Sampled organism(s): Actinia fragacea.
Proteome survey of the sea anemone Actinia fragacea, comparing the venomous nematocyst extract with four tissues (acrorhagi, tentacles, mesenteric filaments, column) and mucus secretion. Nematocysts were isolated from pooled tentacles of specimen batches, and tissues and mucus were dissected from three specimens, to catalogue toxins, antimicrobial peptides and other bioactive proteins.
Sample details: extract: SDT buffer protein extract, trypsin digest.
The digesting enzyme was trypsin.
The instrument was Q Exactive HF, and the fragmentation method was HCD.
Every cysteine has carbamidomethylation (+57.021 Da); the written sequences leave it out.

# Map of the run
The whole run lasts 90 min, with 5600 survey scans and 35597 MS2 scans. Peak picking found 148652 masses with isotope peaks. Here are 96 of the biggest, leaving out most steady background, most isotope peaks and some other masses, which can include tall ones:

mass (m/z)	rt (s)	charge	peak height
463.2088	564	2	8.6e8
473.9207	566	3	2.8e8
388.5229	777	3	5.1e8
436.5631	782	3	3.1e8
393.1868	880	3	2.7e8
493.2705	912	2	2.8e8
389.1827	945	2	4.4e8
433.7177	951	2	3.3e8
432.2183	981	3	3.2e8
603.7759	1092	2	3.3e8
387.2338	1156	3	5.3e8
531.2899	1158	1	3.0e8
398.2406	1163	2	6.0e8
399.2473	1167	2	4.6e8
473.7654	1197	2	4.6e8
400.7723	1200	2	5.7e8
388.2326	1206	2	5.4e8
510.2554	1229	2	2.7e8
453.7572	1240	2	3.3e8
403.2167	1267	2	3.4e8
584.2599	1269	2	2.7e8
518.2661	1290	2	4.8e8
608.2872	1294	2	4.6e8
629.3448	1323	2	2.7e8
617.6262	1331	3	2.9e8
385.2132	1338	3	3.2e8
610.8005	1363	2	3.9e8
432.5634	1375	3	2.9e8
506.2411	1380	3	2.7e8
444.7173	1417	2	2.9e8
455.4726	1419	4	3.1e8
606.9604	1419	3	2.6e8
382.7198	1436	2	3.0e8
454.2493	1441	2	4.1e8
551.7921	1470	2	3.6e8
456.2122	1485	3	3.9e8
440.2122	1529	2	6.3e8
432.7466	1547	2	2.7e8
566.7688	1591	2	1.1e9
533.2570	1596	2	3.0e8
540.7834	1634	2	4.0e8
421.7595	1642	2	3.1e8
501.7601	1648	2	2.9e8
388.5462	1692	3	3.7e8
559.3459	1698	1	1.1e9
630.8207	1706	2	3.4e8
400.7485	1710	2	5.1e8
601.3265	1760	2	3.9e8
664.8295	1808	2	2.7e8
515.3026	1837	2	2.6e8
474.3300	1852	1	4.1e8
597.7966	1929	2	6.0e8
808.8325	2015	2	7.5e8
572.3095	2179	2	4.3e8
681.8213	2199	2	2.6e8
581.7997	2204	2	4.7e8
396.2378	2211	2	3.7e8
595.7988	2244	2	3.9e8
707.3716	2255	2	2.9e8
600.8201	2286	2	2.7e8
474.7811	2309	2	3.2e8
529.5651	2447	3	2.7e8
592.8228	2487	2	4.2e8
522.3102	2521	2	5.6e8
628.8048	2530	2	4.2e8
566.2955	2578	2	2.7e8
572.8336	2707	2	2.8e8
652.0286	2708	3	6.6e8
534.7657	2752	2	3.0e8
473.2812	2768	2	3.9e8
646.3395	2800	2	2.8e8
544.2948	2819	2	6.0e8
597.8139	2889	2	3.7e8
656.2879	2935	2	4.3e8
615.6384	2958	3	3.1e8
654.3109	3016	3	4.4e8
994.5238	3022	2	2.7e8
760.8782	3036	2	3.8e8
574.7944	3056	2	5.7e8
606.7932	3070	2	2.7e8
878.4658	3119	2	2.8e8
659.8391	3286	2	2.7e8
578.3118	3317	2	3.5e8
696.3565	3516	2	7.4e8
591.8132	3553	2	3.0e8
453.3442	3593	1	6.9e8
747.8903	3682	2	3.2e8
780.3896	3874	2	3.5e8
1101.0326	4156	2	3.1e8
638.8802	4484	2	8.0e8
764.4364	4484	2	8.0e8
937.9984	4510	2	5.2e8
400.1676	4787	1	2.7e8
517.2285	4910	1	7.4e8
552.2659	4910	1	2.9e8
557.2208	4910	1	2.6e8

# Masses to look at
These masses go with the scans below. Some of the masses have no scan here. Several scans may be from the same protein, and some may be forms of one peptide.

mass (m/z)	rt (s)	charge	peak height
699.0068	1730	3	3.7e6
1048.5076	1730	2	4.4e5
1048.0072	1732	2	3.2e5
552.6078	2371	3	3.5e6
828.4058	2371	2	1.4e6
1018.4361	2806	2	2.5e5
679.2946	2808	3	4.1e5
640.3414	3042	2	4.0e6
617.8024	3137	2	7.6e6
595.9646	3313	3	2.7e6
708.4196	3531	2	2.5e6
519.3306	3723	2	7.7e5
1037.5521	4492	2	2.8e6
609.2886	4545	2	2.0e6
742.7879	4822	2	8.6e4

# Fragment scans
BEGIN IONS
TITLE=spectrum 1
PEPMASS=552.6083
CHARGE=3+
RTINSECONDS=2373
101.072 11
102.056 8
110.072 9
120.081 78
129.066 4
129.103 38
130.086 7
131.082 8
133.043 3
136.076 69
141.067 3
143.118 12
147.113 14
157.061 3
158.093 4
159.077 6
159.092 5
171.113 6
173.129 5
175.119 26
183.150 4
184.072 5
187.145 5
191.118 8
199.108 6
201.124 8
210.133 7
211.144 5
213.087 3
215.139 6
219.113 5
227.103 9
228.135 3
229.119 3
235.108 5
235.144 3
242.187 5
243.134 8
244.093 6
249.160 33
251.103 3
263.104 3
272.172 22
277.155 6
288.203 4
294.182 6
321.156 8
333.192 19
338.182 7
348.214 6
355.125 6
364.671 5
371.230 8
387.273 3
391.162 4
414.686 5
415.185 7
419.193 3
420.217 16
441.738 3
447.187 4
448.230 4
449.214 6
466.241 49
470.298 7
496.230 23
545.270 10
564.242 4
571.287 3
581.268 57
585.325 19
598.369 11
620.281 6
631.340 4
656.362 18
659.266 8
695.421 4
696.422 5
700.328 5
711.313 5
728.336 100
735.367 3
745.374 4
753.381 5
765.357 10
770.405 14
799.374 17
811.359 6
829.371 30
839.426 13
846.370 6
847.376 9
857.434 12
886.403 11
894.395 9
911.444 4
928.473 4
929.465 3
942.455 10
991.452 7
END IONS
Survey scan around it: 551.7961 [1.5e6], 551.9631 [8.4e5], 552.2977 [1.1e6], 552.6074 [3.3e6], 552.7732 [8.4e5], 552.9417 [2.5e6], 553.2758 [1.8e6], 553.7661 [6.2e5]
Annotated peaks:
175.119 → y1 +R
338.182 → y2 +Y
466.241 → y3 +Q
581.268 → y4 +D
728.336 → y5 +F
364.671 → y5^2
799.374 → y6 +A
886.403 → y7 +S
242.187 → b2 +KL
371.230 → b3 +E
470.298 → b4 +V
585.325 → b5 +D
656.362 → b6 +A
770.405 → b7 +N
857.434 → b8 +S
928.473 → b9 +A
158.093 → y1-17
321.156 → y2-17
448.230 → y3-18
449.214 → y3-17
564.242 → y4-17
711.313 → y5-17
753.381 → b7-17
839.426 → b8-18
420.217 → b8-18^2
911.444 → b9-17
131.082 → internal SA-28
141.067 → internal SA-18
159.077 → internal SA
191.118 → internal AF-28
201.124 → internal EV-28
215.139 → internal LE-28
219.113 → internal AF
229.119 → internal EV
235.108 → internal FD-28
243.134 → internal LE
244.093 → internal DQ
263.104 → internal FD
391.162 → internal FDQ
415.185 → internal EVDA
101.072 → immonium Q
102.056 → immonium E
120.081 → immonium F
136.076 → immonium Y
Candidate: KLEVDANSAFDQYR (confidence 0.99)

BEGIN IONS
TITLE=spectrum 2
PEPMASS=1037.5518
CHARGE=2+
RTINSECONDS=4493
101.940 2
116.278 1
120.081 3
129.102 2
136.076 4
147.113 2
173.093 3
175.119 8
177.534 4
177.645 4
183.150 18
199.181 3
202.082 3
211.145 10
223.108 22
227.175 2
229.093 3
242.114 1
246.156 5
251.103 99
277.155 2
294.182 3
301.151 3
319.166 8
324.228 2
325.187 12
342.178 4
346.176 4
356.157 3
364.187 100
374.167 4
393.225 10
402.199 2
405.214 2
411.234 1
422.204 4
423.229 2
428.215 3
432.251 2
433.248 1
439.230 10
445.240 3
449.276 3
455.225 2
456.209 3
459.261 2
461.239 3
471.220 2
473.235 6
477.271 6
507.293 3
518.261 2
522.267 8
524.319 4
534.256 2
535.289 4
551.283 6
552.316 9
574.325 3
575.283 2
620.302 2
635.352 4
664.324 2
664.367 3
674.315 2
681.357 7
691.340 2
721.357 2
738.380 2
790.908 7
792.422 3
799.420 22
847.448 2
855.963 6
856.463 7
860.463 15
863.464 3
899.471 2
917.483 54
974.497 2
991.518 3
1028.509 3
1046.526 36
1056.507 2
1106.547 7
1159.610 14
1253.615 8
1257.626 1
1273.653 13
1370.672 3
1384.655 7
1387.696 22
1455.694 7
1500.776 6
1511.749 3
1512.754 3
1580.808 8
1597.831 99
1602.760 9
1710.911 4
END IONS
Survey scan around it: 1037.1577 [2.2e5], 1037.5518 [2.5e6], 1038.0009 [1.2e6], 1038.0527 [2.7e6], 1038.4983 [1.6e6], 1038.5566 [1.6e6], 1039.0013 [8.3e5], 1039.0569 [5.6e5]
Annotated peaks:
175.119 → y1 +R
246.156 → y2 +A
393.225 → y3 +F
522.267 → y4 +E
635.352 → y5 +L
860.463 → y7 +PQ
917.483 → y8 +G
1046.526 → y9 +E
1159.610 → y10 +L
1273.653 → y11 +N
1387.696 → y12 +N
1500.776 → y13 +I
1597.831 → y14 +P
799.420 → y14^2
1710.911 → y15 +L
855.963 → y15^2
251.103 → b2 +SY
364.187 → b3 +L
477.271 → b4 +L
574.325 → b5 +P
899.471 → y8-18
1028.509 → y9-18
1370.672 → y12-17
1580.808 → y14-17
790.908 → y14-17^2
847.448 → y15-17^2
346.176 → b3-18
459.261 → b4-18
223.108 → a2
449.276 → a4
183.150 → internal LP-28
199.181 → internal LL-28
211.145 → internal LP
227.175 → internal LL
229.093 → internal NN
277.155 → internal YL
324.228 → internal LLP
325.187 → internal PIN
342.178 → internal INN
439.230 → internal PINN
461.239 → internal LEFA
471.220 → internal NNLE
518.261 → internal QLEF
552.316 → internal PINNL
681.357 → internal PINNLE
120.081 → immonium F
136.076 → immonium Y
856.463 → y15^2 13C
Candidate: SYLLPINNLEGPQLEFAR (confidence 0.99)
Likely interfering peptide: ATSNVFAMFDQAQIQEFK [z=2] - y1 147.113, b2 173.093, y2 294.182, b4 374.167, b5 473.235, y4 551.283, b6 620.302, y5 664.367, b7 691.340, y6 792.422, y7 863.464, y8 991.518, y9 1106.547, y10 1253.615, y11 1384.655, y12 1455.694, y13 1602.760

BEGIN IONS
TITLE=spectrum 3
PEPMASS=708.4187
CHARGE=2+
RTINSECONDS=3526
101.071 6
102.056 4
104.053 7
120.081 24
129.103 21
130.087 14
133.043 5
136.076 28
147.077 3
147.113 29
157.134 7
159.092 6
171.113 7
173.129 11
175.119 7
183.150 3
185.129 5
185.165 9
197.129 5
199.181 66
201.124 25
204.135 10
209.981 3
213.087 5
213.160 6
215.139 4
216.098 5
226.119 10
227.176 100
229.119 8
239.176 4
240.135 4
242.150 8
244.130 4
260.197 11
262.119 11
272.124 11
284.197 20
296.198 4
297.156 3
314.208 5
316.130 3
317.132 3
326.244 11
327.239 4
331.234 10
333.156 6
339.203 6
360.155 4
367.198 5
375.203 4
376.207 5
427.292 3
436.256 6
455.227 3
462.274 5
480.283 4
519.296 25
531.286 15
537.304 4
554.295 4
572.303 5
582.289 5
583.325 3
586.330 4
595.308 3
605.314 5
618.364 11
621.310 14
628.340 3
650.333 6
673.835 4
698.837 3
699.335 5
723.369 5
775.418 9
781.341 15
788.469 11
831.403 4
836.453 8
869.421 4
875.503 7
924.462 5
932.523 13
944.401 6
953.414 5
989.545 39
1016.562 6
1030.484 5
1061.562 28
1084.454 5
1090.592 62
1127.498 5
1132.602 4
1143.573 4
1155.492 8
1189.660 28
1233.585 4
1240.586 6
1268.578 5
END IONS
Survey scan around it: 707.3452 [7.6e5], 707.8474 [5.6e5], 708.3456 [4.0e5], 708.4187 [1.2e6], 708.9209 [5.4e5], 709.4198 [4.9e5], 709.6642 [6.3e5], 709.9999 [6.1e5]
Annotated peaks:
147.113 → y1 +K
260.197 → y2 +I
331.234 → y3 +A
462.274 → y4 +M
519.296 → y5 +G
618.364 → y6 +V
788.469 → y8 +GL
875.503 → y9 +S
932.523 → y10 +G
989.545 → y11 +G
1090.592 → y12 +T
1189.660 → y13 +V
227.176 → b2 +IL
326.244 → b3 +V
427.292 → b4 +T
129.103 → y1-18
130.087 → y1-17
314.208 → y3-17
586.330 → y13-18^2
199.181 → a2
157.134 → internal AI-28
171.113 → internal GL
173.129 → internal VT-28
185.129 → internal AI
185.165 → internal LV-28
201.124 → internal VT
213.160 → internal LV
216.098 → internal TGG
104.053 → immonium M
Candidate: ILVTGGSGLVGMAIK (confidence 0.99)

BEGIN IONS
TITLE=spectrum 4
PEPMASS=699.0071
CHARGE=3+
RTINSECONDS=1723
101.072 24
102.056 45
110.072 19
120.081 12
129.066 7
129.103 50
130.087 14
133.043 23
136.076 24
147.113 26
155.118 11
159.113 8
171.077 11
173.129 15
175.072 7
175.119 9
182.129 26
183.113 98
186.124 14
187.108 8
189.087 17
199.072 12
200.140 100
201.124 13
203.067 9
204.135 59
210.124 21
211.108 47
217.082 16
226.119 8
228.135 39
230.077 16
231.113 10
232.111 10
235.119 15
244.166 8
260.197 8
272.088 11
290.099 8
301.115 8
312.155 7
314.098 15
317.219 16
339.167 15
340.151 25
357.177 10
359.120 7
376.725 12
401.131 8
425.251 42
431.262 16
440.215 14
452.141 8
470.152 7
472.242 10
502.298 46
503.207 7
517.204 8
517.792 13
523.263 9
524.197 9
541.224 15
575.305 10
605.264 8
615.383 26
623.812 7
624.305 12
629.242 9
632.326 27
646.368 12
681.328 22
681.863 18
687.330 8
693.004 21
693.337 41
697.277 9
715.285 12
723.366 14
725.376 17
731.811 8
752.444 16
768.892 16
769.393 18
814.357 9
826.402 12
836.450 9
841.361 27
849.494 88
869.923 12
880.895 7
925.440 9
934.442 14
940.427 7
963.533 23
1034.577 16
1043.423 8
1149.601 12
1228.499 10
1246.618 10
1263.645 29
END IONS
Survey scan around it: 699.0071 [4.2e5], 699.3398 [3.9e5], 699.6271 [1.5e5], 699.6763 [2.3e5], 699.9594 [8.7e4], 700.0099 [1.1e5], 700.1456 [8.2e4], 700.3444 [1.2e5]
Annotated peaks:
147.113 → y1 +K
204.135 → y2 +G
317.219 → y3 +I
159.113 → y3^2
431.262 → y4 +N
502.298 → y5 +A
615.383 → y6 +I
752.444 → y7 +H
376.725 → y7^2
849.494 → y8 +P
425.251 → y8^2
963.533 → y9 +N
1034.577 → y10 +A
517.792 → y10^2
1149.601 → y11 +D
575.305 → y11^2
1263.645 → y12 +N
632.326 → y12^2
681.863 → y13^2 +V
725.376 → y14^2 +S
768.892 → y15^2 +S
826.402 → y16^2 +D
869.923 → y17^2 +S
934.442 → y18^2 +E
228.135 → b2 +QV
357.177 → b3 +E
129.103 → y1-18
130.087 → y1-17
186.124 → y2-18
187.108 → y2-17
1246.618 → y12-17
623.812 → y12-17^2
925.440 → y18-18^2
210.124 → b2-18
211.108 → b2-17
339.167 → b3-18
340.151 → b3-17
541.224 → b5-18
629.242 → b6-17
715.285 → b7-18
814.357 → b8-18
1043.423 → b10-18
1228.499 → b12-18
731.811 → b14-18^2
880.895 → b17-18^2
101.072 → a1
200.140 → a2
693.004 → prec-18^3
693.337 → prec-17^3
175.072 → internal SS
189.087 → internal ES-28
199.072 → internal ES-18
203.067 → internal SD
217.082 → internal ES
230.077 → internal ND
235.119 → internal PH
272.088 → internal SDS-18
290.099 → internal SDS
301.115 → internal NDA
646.368 → internal PHIANI
102.056 → immonium E
110.072 → immonium H
769.393 → y15^2 13C
Candidate: QVESDSSVNDANPHIANIGK (confidence 0.99)

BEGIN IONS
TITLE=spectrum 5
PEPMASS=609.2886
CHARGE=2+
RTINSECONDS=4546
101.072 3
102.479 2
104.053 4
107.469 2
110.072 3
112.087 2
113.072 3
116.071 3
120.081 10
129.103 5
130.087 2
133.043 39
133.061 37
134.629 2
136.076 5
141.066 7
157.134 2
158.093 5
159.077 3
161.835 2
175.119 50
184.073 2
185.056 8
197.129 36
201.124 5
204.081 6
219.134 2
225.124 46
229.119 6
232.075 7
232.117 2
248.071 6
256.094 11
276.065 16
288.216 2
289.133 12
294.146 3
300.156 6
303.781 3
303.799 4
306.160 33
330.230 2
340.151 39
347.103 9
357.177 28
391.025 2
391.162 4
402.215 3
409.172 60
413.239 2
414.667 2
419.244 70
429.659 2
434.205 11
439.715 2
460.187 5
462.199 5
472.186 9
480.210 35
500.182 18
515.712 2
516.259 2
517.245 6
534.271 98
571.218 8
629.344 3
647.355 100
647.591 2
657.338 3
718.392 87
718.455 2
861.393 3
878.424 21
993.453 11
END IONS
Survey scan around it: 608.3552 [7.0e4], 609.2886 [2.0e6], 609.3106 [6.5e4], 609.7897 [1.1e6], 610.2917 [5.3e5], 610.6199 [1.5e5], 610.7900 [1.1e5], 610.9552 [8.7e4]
Annotated peaks:
175.119 → y1 +R
306.160 → y2 +M
419.244 → y3 +L
534.271 → y4 +D
647.355 → y5 +L
718.392 → y6 +A
878.424 → y7 +C
439.715 → y7^2
993.453 → y8 +D
225.124 → b2 +[Gln->pyro-Glu]-QL
340.151 → b3 +D
500.182 → b4 +C
571.218 → b5 +A
158.093 → y1-17
289.133 → y2-17
402.215 → y3-17
516.259 → y4-18
517.245 → y4-17
629.344 → y5-18
861.393 → y7-17
197.129 → a2
472.186 → a4
201.124 → internal LD-28
204.081 → internal CA-28
229.119 → internal LD
232.075 → internal CA
248.071 → internal DC-28
276.065 → internal DC
300.156 → internal ALD
347.103 → internal DCA
413.239 → internal ALDL
460.187 → internal LDCA
101.072 → immonium Q
104.053 → immonium M
112.087 → immonium R-17
133.043 → immonium C(cam)
Candidate: [Gln->pyro-Glu]-QLDCALDLMR (confidence 0.99)

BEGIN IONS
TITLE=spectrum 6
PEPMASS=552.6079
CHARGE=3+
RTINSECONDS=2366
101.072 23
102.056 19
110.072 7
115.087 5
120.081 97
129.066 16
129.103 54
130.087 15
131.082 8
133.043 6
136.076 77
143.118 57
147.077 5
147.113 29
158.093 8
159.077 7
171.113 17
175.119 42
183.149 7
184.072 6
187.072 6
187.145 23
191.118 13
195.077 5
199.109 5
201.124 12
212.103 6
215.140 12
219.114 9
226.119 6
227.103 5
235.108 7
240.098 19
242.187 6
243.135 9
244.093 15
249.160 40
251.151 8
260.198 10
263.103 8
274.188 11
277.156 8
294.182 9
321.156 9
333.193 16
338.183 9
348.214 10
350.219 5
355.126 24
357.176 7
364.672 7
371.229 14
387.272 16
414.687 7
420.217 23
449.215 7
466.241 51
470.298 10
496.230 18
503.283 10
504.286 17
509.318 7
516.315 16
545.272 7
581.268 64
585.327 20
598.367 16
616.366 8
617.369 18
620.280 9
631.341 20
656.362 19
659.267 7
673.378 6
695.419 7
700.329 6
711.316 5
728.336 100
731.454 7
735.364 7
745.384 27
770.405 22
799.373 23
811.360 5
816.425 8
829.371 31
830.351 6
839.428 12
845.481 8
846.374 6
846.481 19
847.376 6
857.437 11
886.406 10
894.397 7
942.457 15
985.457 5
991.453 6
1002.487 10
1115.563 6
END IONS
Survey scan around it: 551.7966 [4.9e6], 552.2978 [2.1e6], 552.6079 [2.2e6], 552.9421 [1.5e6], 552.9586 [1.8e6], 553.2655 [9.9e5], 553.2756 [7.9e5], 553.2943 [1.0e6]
The same precursor as scan 1 and at about the same time. Recurring here: scan 1's y1, y2, y3, y4, y5, y5^2, y6 and y7.
Annotated peaks:
175.119 → y1 +R
338.183 → y2 +Y
466.241 → y3 +Q
581.268 → y4 +D
728.336 → y5 +F
364.672 → y5^2
799.373 → y6 +A
886.406 → y7 +S
242.187 → b2 +KL
371.229 → b3 +E
470.298 → b4 +V
585.327 → b5 +D
656.362 → b6 +A
770.405 → b7 +N
857.437 → b8 +S
158.093 → y1-17
321.156 → y2-17
449.215 → y3-17
711.316 → y5-17
839.428 → b8-18
420.217 → b8-18^2
131.082 → internal SA-28
159.077 → internal SA
187.072 → internal DA
191.118 → internal AF-28
215.140 → internal LE-28
219.114 → internal AF
235.108 → internal FD-28
243.135 → internal LE
244.093 → internal DQ
263.103 → internal FD
101.072 → immonium Q
102.056 → immonium E
120.081 → immonium F
136.076 → immonium Y
Candidate: KLEVDANSAFDQYR (confidence 0.99)

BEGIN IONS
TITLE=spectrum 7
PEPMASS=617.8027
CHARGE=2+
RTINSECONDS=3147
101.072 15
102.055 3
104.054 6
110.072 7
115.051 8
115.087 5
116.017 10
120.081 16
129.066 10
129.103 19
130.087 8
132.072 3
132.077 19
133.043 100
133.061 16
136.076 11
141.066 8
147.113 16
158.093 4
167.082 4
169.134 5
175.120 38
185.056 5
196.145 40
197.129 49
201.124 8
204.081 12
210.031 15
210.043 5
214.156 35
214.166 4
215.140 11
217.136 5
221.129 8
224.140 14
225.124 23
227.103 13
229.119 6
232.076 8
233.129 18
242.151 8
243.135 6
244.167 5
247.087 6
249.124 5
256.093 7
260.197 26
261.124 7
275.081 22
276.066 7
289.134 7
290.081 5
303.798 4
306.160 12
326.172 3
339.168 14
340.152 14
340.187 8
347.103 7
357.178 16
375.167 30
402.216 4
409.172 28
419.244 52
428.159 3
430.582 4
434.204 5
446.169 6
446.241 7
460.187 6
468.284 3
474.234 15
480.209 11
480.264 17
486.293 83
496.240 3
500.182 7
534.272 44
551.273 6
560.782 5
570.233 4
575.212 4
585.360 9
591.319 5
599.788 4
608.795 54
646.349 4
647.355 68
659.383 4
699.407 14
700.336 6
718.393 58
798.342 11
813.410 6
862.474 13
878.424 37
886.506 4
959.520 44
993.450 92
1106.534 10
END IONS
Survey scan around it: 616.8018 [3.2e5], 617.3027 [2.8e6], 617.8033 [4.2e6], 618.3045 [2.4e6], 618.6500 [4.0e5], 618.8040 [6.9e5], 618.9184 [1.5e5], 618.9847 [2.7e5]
Compared with scan 5, the neutral mass is about 17.03 Da heavier. Recurring here: scan 5's y1, y2, y3, y4, y5, y6, y7 and y8. Moved by the same mass: scan 5's b2 to 242.151, b3 to 357.178.
Annotated peaks:
175.120 → y1 +R
306.160 → y2 +M
419.244 → y3 +L
534.272 → y4 +D
647.355 → y5 +L
718.393 → y6 +A
878.424 → y7 +C
993.450 → y8 +D
1106.534 → y9 +L
242.151 → b2 +QL
357.178 → b3 +D
158.093 → y1-17
289.134 → y2-17
402.216 → y3-17
224.140 → b2-18
225.124 → b2-17
339.168 → b3-18
340.152 → b3-17
500.182 → b4-17
570.233 → b5-18
798.342 → b7-18
101.072 → a1
214.156 → a2
608.795 → prec-18^2
201.124 → internal LD-28
204.081 → internal CA-28
229.119 → internal LD
232.076 → internal CA
276.066 → internal DC
347.103 → internal DCA
460.187 → internal LDCA
104.054 → immonium M
133.043 → immonium C(cam)
Candidate: QLDCALDLMR (confidence 0.99)

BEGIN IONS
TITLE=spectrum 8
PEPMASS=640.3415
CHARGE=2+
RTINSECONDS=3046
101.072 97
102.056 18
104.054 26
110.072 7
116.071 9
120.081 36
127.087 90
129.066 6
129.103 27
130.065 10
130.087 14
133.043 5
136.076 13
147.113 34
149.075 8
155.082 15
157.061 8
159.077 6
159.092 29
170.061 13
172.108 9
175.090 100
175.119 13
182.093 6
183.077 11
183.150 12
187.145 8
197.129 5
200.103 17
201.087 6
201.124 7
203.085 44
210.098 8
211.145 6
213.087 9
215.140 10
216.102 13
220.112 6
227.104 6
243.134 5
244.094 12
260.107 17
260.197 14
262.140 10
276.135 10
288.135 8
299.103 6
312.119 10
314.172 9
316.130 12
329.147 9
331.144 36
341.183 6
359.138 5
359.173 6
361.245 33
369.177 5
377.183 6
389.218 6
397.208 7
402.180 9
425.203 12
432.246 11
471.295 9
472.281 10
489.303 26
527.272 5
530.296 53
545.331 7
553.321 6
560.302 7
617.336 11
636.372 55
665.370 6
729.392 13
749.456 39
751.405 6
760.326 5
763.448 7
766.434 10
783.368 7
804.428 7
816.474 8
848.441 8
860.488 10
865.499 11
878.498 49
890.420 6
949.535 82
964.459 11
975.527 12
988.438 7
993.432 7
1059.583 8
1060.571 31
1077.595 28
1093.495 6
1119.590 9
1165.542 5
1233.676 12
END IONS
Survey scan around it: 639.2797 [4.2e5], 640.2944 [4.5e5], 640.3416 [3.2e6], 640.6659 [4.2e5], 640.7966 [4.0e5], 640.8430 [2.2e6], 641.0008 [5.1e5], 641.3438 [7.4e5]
Annotated peaks:
147.113 → y1 +K
260.197 → y2 +L
361.245 → y3 +T
489.303 → y4 +Q
636.372 → y5 +F
749.456 → y6 +L
878.498 → y7 +E
949.535 → y8 +A
1077.595 → y9 +Q
203.085 → b2 +AM
331.144 → b3 +Q
402.180 → b4 +A
129.103 → y1-18
130.087 → y1-17
471.295 → y4-18
472.281 → y4-17
860.488 → y7-18
1059.583 → y9-18
1060.571 → y9-17
530.296 → y9-18^2
175.090 → a2
172.108 → internal QA-28
183.077 → internal AE-18
187.145 → internal TL-28
197.129 → internal TL-18
200.103 → internal QA
201.087 → internal AE
215.140 → internal TL
243.134 → internal EL
260.107 → internal MQ
276.135 → internal FQ
314.172 → internal AEL
329.147 → internal QAE
359.173 → internal FQT-18
377.183 → internal FQT
389.218 → internal LFQ
101.072 → immonium Q
102.056 → immonium E
104.054 → immonium M
120.081 → immonium F
Candidate: AMQAELFQTLK (confidence 0.99)

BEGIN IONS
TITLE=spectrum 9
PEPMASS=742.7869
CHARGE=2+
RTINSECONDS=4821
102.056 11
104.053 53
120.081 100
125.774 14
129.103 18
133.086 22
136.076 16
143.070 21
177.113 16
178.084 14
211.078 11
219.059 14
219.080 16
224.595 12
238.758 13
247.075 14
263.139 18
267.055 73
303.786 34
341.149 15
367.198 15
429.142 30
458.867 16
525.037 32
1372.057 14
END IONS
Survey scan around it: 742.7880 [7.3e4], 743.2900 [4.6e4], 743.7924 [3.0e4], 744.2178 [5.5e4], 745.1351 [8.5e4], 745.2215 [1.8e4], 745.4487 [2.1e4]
Annotated peaks: nothing assigned
Candidate: no peptide assigned

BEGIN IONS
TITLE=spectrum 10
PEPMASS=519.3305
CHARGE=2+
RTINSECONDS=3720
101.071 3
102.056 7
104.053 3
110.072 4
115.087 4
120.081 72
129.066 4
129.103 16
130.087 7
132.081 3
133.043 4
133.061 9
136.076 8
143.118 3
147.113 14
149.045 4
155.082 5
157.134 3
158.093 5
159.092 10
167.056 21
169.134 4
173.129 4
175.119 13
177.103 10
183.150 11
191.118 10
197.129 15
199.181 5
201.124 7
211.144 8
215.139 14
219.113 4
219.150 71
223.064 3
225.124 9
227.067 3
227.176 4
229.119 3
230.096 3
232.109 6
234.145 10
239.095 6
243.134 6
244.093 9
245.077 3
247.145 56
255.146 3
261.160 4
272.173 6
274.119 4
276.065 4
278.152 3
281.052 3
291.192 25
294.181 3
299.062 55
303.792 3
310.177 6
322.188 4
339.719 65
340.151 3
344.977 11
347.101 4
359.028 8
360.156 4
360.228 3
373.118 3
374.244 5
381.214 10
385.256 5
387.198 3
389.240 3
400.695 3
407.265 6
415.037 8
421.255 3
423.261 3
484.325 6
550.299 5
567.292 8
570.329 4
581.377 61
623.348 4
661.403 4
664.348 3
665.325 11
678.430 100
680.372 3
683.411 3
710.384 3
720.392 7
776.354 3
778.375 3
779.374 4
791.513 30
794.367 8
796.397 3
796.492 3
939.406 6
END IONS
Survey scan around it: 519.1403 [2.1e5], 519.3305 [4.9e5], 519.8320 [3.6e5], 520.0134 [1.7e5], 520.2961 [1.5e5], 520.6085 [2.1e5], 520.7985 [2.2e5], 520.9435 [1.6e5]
Annotated peaks: nothing assigned
Candidate: none found

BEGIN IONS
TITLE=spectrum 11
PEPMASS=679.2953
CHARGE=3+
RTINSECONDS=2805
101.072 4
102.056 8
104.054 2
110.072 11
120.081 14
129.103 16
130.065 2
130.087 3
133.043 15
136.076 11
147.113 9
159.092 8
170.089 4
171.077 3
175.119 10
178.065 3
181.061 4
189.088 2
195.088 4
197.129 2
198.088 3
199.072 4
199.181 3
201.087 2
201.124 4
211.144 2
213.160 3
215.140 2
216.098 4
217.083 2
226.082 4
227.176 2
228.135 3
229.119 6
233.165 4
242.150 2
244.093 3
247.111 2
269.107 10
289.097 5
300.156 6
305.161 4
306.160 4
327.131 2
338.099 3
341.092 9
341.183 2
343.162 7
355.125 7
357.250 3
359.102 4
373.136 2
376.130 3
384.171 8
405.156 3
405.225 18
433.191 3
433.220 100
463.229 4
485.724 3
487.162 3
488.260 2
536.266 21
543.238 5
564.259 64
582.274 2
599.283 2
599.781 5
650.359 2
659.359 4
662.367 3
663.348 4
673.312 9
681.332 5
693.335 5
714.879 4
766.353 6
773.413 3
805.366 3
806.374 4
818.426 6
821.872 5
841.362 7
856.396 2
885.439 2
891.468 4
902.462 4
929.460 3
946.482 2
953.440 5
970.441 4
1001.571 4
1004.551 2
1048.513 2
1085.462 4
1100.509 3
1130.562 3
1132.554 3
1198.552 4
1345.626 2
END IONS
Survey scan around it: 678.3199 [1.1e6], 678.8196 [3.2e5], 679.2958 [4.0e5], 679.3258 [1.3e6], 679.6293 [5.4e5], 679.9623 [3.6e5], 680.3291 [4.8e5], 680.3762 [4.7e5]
Annotated peaks:
147.113 → y1 +K
693.335 → y5
856.396 → y6 +Y
970.441 → y7 +N
485.724 → y7^2
1085.462 → y8 +D
543.238 → y8^2
1198.552 → y9 +L
599.781 → y9^2
1345.626 → y10 +F
673.312 → y10^2
766.353 → y11^2 +W
217.083 → b2 +ES
129.103 → y1-18
130.087 → y1-17
821.872 → y12-17^2
199.072 → b2-18
359.102 → b3-18
487.162 → b4-18
102.056 → a1
189.088 → a2
101.072 → immonium Q
120.081 → immonium F
133.043 → immonium C(cam)
136.076 → immonium Y
159.092 → immonium W
Candidate: ESCQWFLDNYETCRK (confidence 0.99)

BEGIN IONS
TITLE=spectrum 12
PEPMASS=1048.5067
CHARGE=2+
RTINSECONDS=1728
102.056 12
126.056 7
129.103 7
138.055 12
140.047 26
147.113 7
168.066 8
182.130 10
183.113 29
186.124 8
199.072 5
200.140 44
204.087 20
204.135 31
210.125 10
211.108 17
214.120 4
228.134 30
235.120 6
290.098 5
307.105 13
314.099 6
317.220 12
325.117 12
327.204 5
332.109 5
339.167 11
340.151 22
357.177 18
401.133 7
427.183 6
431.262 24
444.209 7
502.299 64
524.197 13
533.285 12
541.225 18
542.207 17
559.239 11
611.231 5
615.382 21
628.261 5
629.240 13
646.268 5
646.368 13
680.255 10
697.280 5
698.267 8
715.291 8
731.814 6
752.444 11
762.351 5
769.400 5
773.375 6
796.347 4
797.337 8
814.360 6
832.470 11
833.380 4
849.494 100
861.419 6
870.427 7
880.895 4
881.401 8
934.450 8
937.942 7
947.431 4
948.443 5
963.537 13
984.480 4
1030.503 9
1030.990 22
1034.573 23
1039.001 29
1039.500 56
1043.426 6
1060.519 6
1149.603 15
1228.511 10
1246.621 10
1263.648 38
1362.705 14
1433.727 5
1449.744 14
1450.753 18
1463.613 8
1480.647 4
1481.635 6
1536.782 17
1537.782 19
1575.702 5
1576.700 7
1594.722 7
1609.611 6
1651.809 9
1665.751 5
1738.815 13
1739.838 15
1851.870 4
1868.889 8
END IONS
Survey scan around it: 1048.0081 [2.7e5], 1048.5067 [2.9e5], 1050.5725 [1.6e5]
Annotated peaks:
147.113 → y1 +K
204.135 → y2 +G
317.220 → y3 +I
431.262 → y4 +N
502.299 → y5 +A
615.382 → y6 +I
752.444 → y7 +H
849.494 → y8 +P
963.537 → y9 +N
1034.573 → y10 +A
1149.603 → y11 +D
1263.648 → y12 +N
1362.705 → y13 +V
1449.744 → y14 +S
1536.782 → y15 +S
1651.809 → y16 +D
934.450 → y18^2 +ES
228.134 → b2 +QV
357.177 → b3 +E
444.209 → b4 +S
559.239 → b5 +D
646.268 → b6 +S
1480.647 → b14
129.103 → y1-18
186.124 → y2-18
832.470 → y8-17
1246.621 → y12-17
861.419 → y17-17^2
210.125 → b2-18
211.108 → b2-17
339.167 → b3-18
340.151 → b3-17
427.183 → b4-17
541.225 → b5-18
542.207 → b5-17
628.261 → b6-18
629.240 → b6-17
715.291 → b7-18
814.360 → b8-18
1043.426 → b10-18
1228.511 → b12-18
1463.613 → b14-17
731.814 → b14-18^2
1575.702 → b15-18
1576.700 → b15-17
880.895 → b17-18^2
200.140 → a2
1039.001 → prec-18^2
1039.500 → prec-17^2
214.120 → internal VN
235.120 → internal PH
290.098 → internal SDS
314.099 → internal ESD-18
332.109 → internal ESD
533.285 → internal PHIAN
646.368 → internal PHIANI
102.056 → immonium E
881.401 → b17-18^2 13C
1450.753 → y14 13C
1537.782 → y15 13C
Candidate: QVESDSSVNDANPHIANIGK as its M+1 isotope (confidence 0.99)

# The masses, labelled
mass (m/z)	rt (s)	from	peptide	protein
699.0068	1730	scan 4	QVESDSSVNDANPHIANIGK	F-actin-capping protein subunit beta (A0A6P8IPY4)
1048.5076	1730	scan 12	QVESDSSVNDANPHIANIGK as its M+1 isotope	F-actin-capping protein subunit beta (A0A6P8IPY4)
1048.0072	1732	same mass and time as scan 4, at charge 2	QVESDSSVNDANPHIANIGK	F-actin-capping protein subunit beta (A0A6P8IPY4)
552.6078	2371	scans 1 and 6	KLEVDANSAFDQYR	F-actin-capping protein subunit beta (A0A6P8IPY4)
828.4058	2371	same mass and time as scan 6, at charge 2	KLEVDANSAFDQYR	F-actin-capping protein subunit beta (A0A6P8IPY4)
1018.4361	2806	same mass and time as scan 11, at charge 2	ESCQWFLDNYETCRK	GDP-L-fucose synthase (A0A6P8HY65)
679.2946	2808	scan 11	ESCQWFLDNYETCRK	GDP-L-fucose synthase (A0A6P8HY65)
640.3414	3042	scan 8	AMQAELFQTLK	F-actin-capping protein subunit beta (A0A6P8IPY4)
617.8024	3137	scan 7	QLDCALDLMR	F-actin-capping protein subunit beta (A0A6P8IPY4)
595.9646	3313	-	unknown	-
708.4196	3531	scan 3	ILVTGGSGLVGMAIK	GDP-L-fucose synthase (A0A6P8HY65)
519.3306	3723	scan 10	unknown	-
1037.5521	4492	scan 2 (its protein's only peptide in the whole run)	SYLLPINNLEGPQLEFAR	Uncharacterized protein LOC116295421 (A0A6P8HUV1) (rests on one peptide)
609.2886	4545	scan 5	[Gln->pyro-Glu]-QLDCALDLMR	F-actin-capping protein subunit beta (A0A6P8IPY4)
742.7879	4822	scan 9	unknown	-

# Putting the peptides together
- Scans 1, 4, 5, 6, 7, 8 and 12: 4 peptides of F-actin-capping protein subunit beta (LOC116303685, A0A6P8IPY4, Actinia tenebrosa). These scans cover residues 17-26, 107-120, 208-227 and 269-279 of its 283 residues.
- Scans 3 and 11: 2 peptides of GDP-L-fucose synthase (LOC116294148, A0A6P8HY65, Actinia tenebrosa). These scans cover residues 8-22 and 305-319 of its 319 residues.